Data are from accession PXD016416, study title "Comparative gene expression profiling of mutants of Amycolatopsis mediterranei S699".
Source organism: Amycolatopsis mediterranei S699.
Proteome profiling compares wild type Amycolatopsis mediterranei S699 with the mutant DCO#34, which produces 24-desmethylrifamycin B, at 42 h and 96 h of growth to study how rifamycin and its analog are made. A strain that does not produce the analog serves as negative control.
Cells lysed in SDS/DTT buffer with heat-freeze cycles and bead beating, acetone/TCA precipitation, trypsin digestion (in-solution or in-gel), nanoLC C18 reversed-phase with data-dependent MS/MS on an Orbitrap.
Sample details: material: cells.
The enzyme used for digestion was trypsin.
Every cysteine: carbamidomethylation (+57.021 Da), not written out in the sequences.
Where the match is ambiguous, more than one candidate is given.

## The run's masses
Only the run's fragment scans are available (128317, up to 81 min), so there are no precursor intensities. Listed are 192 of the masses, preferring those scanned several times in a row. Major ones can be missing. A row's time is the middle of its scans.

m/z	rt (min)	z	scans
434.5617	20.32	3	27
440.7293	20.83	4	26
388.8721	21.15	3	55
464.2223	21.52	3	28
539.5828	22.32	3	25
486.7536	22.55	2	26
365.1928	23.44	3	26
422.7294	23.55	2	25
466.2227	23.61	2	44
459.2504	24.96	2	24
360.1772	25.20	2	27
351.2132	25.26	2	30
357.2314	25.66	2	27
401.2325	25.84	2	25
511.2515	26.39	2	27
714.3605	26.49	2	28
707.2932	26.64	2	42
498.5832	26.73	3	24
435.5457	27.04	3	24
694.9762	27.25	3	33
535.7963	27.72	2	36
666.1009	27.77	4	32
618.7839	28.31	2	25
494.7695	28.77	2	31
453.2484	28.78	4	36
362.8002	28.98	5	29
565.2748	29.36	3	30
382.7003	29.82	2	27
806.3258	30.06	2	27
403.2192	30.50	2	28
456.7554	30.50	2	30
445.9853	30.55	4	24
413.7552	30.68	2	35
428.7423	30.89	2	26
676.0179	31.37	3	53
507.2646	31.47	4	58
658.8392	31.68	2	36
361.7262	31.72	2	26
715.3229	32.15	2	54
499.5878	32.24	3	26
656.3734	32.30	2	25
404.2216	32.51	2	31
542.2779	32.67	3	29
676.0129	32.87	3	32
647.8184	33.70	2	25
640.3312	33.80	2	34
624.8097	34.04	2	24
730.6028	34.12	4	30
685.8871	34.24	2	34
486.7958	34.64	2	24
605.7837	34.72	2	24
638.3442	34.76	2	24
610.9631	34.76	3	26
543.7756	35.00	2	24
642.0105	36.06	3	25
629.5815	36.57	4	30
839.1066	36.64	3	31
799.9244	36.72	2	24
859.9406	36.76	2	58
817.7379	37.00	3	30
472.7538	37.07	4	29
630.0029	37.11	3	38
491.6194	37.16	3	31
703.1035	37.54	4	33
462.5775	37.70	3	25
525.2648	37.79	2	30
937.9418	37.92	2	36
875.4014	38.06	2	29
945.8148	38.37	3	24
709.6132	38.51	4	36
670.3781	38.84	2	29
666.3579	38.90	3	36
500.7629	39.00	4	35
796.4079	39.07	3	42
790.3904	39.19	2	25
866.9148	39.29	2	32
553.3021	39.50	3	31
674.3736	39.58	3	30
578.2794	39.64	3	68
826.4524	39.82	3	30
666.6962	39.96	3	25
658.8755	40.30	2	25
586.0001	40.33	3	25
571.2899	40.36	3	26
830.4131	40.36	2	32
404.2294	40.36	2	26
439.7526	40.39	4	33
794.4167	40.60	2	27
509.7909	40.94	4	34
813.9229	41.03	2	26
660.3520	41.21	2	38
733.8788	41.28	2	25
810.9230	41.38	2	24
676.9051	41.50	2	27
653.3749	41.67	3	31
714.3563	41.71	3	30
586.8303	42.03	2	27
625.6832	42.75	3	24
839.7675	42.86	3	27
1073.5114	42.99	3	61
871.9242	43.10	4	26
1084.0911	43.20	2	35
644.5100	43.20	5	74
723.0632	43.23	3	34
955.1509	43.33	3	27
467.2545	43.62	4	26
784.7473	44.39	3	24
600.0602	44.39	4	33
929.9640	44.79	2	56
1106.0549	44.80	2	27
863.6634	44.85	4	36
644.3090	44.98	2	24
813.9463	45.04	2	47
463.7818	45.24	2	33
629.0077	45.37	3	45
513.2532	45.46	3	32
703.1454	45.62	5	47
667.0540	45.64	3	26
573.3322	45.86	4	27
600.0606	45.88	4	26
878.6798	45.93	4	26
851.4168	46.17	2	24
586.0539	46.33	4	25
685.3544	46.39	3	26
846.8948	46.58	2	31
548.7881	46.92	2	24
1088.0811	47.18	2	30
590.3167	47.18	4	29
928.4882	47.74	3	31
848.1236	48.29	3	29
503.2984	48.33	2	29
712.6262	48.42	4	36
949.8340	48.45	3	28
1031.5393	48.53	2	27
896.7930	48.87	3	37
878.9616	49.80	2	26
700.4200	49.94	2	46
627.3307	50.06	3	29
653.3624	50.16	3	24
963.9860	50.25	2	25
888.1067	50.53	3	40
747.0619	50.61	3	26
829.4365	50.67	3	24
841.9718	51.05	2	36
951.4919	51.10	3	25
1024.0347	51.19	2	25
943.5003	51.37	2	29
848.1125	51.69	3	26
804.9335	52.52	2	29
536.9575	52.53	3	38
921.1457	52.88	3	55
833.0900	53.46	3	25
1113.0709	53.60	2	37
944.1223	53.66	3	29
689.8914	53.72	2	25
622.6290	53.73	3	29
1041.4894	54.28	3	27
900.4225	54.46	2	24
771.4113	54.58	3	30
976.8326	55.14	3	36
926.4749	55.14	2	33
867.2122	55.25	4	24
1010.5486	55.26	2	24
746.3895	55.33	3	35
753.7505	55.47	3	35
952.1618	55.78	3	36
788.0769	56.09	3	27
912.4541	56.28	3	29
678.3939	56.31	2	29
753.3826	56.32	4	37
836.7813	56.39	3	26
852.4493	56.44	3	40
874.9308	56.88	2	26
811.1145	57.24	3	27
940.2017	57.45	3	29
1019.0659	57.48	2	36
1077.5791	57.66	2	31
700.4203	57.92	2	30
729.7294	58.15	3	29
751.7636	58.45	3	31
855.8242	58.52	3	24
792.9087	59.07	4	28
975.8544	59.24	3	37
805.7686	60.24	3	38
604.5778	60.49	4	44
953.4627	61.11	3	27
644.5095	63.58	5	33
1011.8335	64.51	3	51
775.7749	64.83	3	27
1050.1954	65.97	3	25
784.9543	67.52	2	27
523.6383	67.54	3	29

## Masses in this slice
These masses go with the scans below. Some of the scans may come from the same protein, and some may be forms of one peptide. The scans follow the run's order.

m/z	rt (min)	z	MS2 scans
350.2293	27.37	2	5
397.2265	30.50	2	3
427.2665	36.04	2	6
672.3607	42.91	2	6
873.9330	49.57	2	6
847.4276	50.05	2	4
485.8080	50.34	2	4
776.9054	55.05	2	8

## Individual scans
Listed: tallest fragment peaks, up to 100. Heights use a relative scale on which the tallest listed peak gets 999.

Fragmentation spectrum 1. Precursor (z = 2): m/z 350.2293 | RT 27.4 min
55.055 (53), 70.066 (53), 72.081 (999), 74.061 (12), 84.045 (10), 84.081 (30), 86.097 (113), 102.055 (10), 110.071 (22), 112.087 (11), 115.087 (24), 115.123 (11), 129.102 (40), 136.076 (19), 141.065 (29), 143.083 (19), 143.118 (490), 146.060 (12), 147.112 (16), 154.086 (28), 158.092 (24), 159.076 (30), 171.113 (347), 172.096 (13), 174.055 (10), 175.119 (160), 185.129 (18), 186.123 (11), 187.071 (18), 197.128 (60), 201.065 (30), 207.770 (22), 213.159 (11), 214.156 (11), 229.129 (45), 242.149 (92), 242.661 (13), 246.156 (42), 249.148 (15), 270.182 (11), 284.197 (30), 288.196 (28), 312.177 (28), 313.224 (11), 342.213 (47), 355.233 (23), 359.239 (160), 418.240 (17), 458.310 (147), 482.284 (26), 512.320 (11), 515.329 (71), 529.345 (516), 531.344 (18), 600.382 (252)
Peak identities: [(72.081, "immonium V"), (86.097, "immonium L/I"), (112.087, "immonium R-NH3"), (115.087, "int(AA-CO)"), (143.083, "int(AA)"), (143.118, "a2"), (158.092, "y1-NH3"), (171.113, "b2"), (175.119, "y1"), (185.129, "int(LA)"), (213.159, "int(VL)"), (214.156, "a3"), (229.129, "y2-NH3"), (242.149, "b3"), (246.156, "y2"), (284.197, "int(AVL)"), (342.213, "y3-NH3"), (355.233, "int(AAVL)"), (359.239, "y3"), (458.310, "y4"), (512.320, "y5-NH3"), (529.345, "y5"), (600.382, "y6")]
Leading candidate: VAAVLAR (secure)

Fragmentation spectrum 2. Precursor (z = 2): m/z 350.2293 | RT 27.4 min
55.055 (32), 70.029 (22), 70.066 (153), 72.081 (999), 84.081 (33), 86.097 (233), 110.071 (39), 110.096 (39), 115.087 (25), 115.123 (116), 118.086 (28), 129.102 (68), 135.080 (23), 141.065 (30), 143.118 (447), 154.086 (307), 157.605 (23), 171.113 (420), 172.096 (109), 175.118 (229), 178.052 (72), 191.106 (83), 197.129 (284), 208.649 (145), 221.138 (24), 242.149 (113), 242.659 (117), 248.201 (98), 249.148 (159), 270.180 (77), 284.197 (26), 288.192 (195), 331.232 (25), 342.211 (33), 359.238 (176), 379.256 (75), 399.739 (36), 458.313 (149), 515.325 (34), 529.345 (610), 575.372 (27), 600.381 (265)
The same precursor as scan 1 and at about the same time. Shared peaks include scan 1's b2, b3, y1, y3, y5 and y6.
Peak identities: [(72.081, "immonium V"), (86.097, "immonium L/I"), (143.118, "a2"), (171.113, "b2"), (175.118, "y1"), (242.149, "b3"), (284.197, "int(AVL)"), (342.211, "y3-NH3"), (359.238, "y3"), (529.345, "y5"), (600.381, "y6")]
Leading candidate: VAAVLAR (probable)

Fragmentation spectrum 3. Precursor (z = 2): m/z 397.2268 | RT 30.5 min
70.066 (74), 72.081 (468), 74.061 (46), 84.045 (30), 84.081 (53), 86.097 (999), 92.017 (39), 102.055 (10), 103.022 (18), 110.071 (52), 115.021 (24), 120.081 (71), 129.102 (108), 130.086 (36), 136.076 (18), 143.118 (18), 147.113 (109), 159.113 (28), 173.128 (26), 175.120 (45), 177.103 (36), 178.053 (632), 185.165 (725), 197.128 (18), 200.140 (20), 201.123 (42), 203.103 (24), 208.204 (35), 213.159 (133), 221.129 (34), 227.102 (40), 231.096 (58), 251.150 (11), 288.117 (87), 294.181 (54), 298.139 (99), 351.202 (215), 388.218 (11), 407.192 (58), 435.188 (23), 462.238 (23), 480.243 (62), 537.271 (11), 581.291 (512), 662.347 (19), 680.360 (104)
Peak identities: [(72.081, "immonium V"), (74.061, "immonium T"), (84.045, "immonium E-H2O"), (84.081, "immonium K-NH3"), (86.097, "immonium L/I"), (102.055, "immonium E"), (120.081, "immonium F"), (129.102, "y1-H2O"), (130.086, "y1-NH3"), (147.113, "y1"), (173.128, "int(VT-CO)"), (185.165, "a2"), (201.123, "int(VT)"), (203.103, "int(TE-CO)"), (213.159, "b2"), (231.096, "int(TE)"), (288.117, "int(TEG)"), (294.181, "y2"), (351.202, "y3"), (388.218, "parent-H2O^2"), (435.188, "int(TEGF)"), (462.238, "y4-H2O"), (480.243, "y4"), (581.291, "y5"), (662.347, "y6-H2O"), (680.360, "y6")]
Leading candidate: LVTEGFK (secure)

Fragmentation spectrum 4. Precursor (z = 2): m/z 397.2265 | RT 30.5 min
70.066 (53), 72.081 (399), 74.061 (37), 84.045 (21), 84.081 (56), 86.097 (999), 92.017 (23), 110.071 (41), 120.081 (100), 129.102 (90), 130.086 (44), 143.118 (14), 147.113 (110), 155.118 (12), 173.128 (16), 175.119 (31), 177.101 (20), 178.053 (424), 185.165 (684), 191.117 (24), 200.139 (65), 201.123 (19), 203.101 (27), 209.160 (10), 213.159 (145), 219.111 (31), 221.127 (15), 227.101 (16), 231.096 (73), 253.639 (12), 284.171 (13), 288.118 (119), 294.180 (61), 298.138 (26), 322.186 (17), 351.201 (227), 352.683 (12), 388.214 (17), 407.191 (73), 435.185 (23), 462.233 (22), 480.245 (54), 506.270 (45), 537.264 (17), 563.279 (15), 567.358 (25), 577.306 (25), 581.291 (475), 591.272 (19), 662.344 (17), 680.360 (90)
Same precursor as scan 3 and at about the same time. The peaks in common include that scan's b2, y1, y2, y3, y4, y5 and y6.
Peak identities: [(72.081, "immonium V"), (74.061, "immonium T"), (84.045, "immonium E-H2O"), (84.081, "immonium K-NH3"), (86.097, "immonium L/I"), (120.081, "immonium F"), (129.102, "y1-H2O"), (130.086, "y1-NH3"), (147.113, "y1"), (173.128, "int(VT-CO)"), (185.165, "a2"), (201.123, "int(VT)"), (203.101, "int(TE-CO)"), (213.159, "b2"), (231.096, "int(TE)"), (288.118, "int(TEG)"), (294.180, "y2"), (351.201, "y3"), (435.185, "int(TEGF)"), (462.233, "y4-H2O"), (480.245, "y4"), (563.279, "y5-H2O"), (581.291, "y5"), (662.344, "y6-H2O"), (680.360, "y6")]
Leading candidate: LVTEGFK (secure)

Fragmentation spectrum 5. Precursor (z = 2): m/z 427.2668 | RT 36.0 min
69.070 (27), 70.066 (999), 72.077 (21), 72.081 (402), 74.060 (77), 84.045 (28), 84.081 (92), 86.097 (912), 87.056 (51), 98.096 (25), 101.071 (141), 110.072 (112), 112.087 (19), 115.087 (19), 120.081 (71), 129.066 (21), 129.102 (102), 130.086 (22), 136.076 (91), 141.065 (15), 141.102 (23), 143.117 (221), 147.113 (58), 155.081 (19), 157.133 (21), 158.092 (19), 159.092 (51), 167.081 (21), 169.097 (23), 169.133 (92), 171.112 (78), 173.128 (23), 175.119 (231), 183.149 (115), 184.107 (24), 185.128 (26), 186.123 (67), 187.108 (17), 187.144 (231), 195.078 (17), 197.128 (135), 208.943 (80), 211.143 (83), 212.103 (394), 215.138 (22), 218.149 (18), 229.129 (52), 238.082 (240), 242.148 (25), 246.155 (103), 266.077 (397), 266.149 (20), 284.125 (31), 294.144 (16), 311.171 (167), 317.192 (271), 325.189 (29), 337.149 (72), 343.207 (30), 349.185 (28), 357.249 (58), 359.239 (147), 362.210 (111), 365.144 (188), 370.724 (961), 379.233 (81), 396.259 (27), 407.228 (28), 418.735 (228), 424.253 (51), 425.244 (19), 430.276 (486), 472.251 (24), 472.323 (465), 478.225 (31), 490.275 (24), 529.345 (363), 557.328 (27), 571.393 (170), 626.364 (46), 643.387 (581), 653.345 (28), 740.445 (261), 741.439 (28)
Peak identities: [(70.066, "immonium P"), (72.081, "immonium V"), (86.097, "immonium L/I"), (87.056, "immonium N"), (112.087, "immonium R-NH3"), (157.133, "int(LA-CO)"), (158.092, "y1-NH3"), (175.119, "y1"), (183.149, "a2"), (184.107, "int(PN-CO)"), (185.128, "int(LA)"), (211.143, "b2"), (212.103, "int(PN)"), (229.129, "y2-NH3"), (246.155, "y2"), (311.171, "int(PNV)"), (317.192, "y3"), (325.189, "b3"), (362.210, "y7-NH3^2"), (370.724, "y7^2"), (396.259, "a4"), (407.228, "b4-NH3"), (424.253, "b4"), (430.276, "y4"), (529.345, "y5"), (626.364, "y6-NH3"), (643.387, "y6"), (740.445, "y7")]
Leading candidate: IPNVLAAR (secure)

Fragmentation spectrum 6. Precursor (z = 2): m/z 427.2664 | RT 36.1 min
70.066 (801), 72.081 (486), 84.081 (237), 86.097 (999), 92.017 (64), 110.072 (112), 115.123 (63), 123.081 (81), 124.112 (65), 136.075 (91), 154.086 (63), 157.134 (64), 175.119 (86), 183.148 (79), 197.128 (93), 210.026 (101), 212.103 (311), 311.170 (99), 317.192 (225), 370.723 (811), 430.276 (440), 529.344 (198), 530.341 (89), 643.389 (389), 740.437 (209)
The same precursor as scan 5 and at about the same time. Recurring here: that scan's y1, y3, y4, y5, y6, y7 and y7^2.
Peak identities: [(70.066, "immonium P"), (72.081, "immonium V"), (86.097, "immonium L/I"), (175.119, "y1"), (183.148, "a2"), (212.103, "int(PN)"), (311.170, "int(PNV)"), (317.192, "y3"), (370.723, "y7^2"), (430.276, "y4"), (529.344, "y5"), (643.389, "y6"), (740.437, "y7")]
Leading candidate: IPNVLAAR (secure)

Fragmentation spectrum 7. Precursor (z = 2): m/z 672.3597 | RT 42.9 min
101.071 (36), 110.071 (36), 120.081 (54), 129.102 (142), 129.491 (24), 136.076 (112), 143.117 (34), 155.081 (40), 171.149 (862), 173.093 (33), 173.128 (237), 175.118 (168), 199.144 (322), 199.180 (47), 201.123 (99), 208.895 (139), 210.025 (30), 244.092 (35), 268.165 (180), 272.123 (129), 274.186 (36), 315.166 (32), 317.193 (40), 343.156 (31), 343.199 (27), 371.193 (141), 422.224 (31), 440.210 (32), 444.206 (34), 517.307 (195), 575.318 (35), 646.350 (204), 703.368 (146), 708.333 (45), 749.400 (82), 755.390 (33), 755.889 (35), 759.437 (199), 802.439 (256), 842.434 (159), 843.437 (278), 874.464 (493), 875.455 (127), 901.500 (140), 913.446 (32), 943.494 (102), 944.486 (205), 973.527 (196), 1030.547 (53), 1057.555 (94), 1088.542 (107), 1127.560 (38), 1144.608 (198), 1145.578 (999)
Peak identities: [(171.149, "a2"), (175.118, "y1"), (199.144, "b2"), (272.123, "int(VGD)"), (315.166, "y6-NH3^2"), (317.193, "y3"), (343.199, "a4"), (371.193, "b4"), (517.307, "y5"), (646.350, "y6"), (759.437, "y7"), (874.464, "y8"), (973.527, "y9"), (1088.542, "y10"), (1127.560, "y11-H2O"), (1145.578, "y11")]
Leading candidate: VVGDVDLESIAAR (secure)
Likely co-fragmented peptide: TVNEVVQELSAR (2+, m/z 672.86): b2 201.123, b4 444.206, y5 575.318, y6 703.368, y7 802.439, y9 1030.547

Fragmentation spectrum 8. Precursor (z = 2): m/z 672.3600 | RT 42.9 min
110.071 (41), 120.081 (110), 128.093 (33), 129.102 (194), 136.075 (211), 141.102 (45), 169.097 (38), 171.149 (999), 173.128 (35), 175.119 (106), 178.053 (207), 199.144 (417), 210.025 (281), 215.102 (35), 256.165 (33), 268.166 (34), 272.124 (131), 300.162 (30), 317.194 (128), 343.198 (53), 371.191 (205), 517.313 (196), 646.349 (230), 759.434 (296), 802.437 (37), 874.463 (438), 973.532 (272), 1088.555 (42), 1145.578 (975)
The same precursor as scan 7 and at about the same time. Recurring here: scan 7's y3, y5, y6, y7, y8, y9, y10 and y11.
Peak identities: [(171.149, "a2"), (175.119, "y1"), (199.144, "b2"), (215.102, "int(DV)"), (256.165, "b3"), (272.124, "int(VGD)"), (300.162, "y3-NH3"), (317.194, "y3"), (343.198, "a4"), (371.191, "b4"), (517.313, "y5"), (646.349, "y6"), (759.434, "y7"), (874.463, "y8"), (973.532, "y9"), (1088.555, "y10"), (1145.578, "y11")]
Leading candidate: VVGDVDLESIAAR (secure)

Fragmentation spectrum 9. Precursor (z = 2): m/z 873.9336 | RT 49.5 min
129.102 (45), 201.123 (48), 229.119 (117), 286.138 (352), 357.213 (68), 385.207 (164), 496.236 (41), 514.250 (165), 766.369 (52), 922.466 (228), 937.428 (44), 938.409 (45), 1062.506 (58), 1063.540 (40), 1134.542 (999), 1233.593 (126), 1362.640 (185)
Peak identities: [(201.123, "a2"), (229.119, "b2"), (286.138, "b3"), (357.213, "a4"), (385.207, "b4"), (496.236, "b5-H2O"), (514.250, "b5"), (766.369, "y6"), (922.466, "y8"), (1134.542, "y10"), (1233.593, "y11"), (1362.640, "y12")]
Leading candidate: DLGVEVPDGVVEAYER (probable)

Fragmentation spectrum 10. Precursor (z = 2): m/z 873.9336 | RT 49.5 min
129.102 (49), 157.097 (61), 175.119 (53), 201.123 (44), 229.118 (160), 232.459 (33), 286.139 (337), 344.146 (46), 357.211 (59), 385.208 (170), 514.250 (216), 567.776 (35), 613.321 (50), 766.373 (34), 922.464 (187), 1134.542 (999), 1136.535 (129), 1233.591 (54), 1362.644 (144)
Same precursor as scan 9 and at about the same time. Recurring here: scan 9's b2, b3, b4, b5, y6, y8, y10 and y12.
Peak identities: [(129.102, "int(GV-CO)"), (157.097, "int(GV)"), (175.119, "y1"), (201.123, "a2"), (229.118, "b2"), (286.139, "b3"), (357.211, "a4"), (385.208, "b4"), (514.250, "b5"), (567.776, "y10^2"), (613.321, "b6"), (766.373, "y6"), (922.464, "y8"), (1134.542, "y10"), (1362.644, "y12")]
Leading candidate: DLGVEVPDGVVEAYER (secure)

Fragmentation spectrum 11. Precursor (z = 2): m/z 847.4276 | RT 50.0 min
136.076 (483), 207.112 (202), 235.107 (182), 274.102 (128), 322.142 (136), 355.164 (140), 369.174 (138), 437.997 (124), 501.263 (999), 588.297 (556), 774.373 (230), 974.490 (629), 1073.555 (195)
Peak identities: [(136.076, "immonium Y"), (207.112, "a2"), (235.107, "b2"), (274.102, "int(SAD)"), (322.142, "b3"), (501.263, "y4"), (588.297, "y5"), (774.373, "y6"), (974.490, "y8"), (1073.555, "y9")]
Leading candidate: YASADLVSLWSPEQK (secure)

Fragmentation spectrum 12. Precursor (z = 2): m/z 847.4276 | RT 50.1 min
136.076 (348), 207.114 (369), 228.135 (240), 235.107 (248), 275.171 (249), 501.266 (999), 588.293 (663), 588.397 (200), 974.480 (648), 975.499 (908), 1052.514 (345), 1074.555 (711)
The same precursor as scan 11 and at about the same time. Shared peaks include that scan's b2, y4, y5 and y8.
Peak identities: [(136.076, "immonium Y"), (207.114, "a2"), (235.107, "b2"), (275.171, "y2"), (501.266, "y4"), (588.293, "y5"), (974.480, "y8")]
Leading candidate: YASADLVSLWSPEQK (probable)

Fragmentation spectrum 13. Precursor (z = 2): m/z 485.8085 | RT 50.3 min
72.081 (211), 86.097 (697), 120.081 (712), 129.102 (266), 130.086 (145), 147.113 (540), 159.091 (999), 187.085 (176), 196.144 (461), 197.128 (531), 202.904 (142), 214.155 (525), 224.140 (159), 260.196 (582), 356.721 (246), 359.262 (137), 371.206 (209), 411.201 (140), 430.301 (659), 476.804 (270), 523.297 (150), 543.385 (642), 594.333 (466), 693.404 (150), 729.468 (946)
Peak identities: [(72.081, "immonium V"), (86.097, "immonium L/I"), (129.102, "y1-H2O"), (130.086, "y1-NH3"), (147.113, "y1"), (159.091, "immonium W"), (214.155, "a2"), (224.140, "b2-H2O"), (260.196, "y2"), (356.721, "y6-NH3^2"), (359.262, "y3"), (371.206, "int(WLA)"), (411.201, "b3-NH3"), (430.301, "y4"), (476.804, "parent-H2O^2"), (523.297, "b4-H2O"), (543.385, "y5"), (594.333, "b5-H2O"), (693.404, "b6-H2O"), (729.468, "y6")]
Leading candidate: QLWLAVLK (secure)

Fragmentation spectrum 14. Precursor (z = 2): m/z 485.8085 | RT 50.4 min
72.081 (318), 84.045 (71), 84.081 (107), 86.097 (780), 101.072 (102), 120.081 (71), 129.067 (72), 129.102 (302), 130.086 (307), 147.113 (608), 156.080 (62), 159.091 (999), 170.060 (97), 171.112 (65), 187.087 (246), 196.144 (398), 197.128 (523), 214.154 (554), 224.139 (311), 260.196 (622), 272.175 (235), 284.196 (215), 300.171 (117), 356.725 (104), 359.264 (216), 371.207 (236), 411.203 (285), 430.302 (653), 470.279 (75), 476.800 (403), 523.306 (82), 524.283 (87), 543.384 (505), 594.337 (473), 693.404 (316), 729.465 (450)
The same precursor as scan 13 and at about the same time. The peaks in common include that scan's y1, y2, y3, y4, y5 and y6.
Peak identities: [(72.081, "immonium V"), (84.045, "immonium Q-NH3"), (84.081, "immonium K-NH3"), (86.097, "immonium L/I"), (101.072, "a1"), (129.102, "y1-H2O"), (130.086, "y1-NH3"), (147.113, "y1"), (159.091, "immonium W"), (171.112, "int(AV)"), (214.154, "a2"), (224.139, "b2-H2O"), (260.196, "y2"), (272.175, "int(LW-CO)"), (284.196, "int(LAV)"), (300.171, "int(LW)"), (356.725, "y6-NH3^2"), (359.264, "y3"), (371.207, "int(WLA)"), (411.203, "b3-NH3"), (430.302, "y4"), (476.800, "parent-H2O^2"), (523.306, "b4-H2O"), (524.283, "b4-NH3"), (543.384, "y5"), (594.337, "b5-H2O"), (693.404, "b6-H2O"), (729.465, "y6")]
Leading candidate: QLWLAVLK (secure)

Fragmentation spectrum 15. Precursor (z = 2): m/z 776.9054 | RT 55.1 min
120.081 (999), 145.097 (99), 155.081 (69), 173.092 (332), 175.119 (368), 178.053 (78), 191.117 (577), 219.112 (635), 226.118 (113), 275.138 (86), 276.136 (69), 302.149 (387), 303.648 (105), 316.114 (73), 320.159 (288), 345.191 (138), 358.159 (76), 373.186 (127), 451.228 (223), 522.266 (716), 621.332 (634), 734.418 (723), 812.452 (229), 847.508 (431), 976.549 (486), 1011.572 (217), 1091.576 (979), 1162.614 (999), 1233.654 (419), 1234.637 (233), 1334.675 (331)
Peak identities: [(120.081, "immonium F"), (145.097, "int(AT-CO)"), (155.081, "int(AT-H2O)"), (173.092, "int(AT)"), (175.119, "y1"), (191.117, "a2"), (219.112, "b2"), (302.149, "b3-H2O"), (316.114, "int(ADE)"), (320.159, "b3"), (358.159, "int(DEL)"), (373.186, "b4-H2O"), (451.228, "y3"), (522.266, "y4"), (621.332, "y5"), (734.418, "y6"), (847.508, "y7"), (976.549, "y8"), (1091.576, "y9"), (1162.614, "y10"), (1233.654, "y11"), (1334.675, "y12")]
Leading candidate: FATAADELLVAFER (secure)

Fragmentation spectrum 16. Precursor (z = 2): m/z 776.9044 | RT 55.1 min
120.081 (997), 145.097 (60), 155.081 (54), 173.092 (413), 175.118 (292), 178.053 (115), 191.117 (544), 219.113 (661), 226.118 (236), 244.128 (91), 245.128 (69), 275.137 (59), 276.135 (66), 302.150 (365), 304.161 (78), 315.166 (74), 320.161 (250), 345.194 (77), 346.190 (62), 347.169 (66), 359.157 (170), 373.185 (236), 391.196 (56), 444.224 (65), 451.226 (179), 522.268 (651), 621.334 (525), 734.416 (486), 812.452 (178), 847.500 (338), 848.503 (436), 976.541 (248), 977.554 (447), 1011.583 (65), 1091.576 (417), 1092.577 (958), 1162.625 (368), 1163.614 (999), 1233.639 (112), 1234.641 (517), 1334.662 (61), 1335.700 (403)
Same precursor as scan 15 and at about the same time. Shared peaks include that scan's y3, y4, y5, y6, y7, y8, y9 and y11.
Peak identities: [(120.081, "immonium F"), (145.097, "int(AT-CO)"), (155.081, "int(AT-H2O)"), (173.092, "int(AT)"), (175.118, "y1"), (191.117, "a2"), (219.113, "b2"), (226.118, "int(ATA-H2O)"), (244.128, "int(ATA)"), (302.150, "b3-H2O"), (304.161, "y2"), (315.166, "int(ATAA)"), (320.161, "b3"), (359.157, "int(TAAD)"), (373.185, "b4-H2O"), (391.196, "b4"), (444.224, "b5-H2O"), (451.226, "y3"), (522.268, "y4"), (621.334, "y5"), (734.416, "y6"), (847.500, "y7"), (976.541, "y8"), (1091.576, "y9"), (1233.639, "y11")]
Leading candidate: FATAADELLVAFER (secure)

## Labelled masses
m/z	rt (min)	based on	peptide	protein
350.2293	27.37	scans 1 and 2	VAAVLAR	Adenylosuccinate lyase (A0A9R0P7W0)
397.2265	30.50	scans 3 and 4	LVTEGFK	Adenylosuccinate lyase (A0A9R0P7W0)
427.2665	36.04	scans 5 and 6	IPNVLAAR	Adenylosuccinate lyase (A0A9R0P7W0)
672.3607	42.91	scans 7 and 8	VVGDVDLESIAAR	Adenylosuccinate lyase (A0A9R0P7W0)
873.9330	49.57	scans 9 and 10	DLGVEVPDGVVEAYER	Adenylosuccinate lyase (A0A9R0P7W0)
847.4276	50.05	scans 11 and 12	YASADLVSLWSPEQK	Adenylosuccinate lyase (A0A9R0P7W0)
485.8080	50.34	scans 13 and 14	QLWLAVLK	Adenylosuccinate lyase (A0A9R0P7W0)
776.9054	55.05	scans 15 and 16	FATAADELLVAFER	Adenylosuccinate lyase (A0A9R0P7W0)

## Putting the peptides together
- Scans 1, 2, 3, 4, 5, 6, 7, 8, 9, 10, 11, 12, 13, 14, 15 and 16: 8 peptides of Adenylosuccinate lyase (RAM_46505, A0A9R0P7W0). These scans cover residues 7-29, 35-42, 46-74, 127-133, 164-177 and 268-274 of its 475 residues.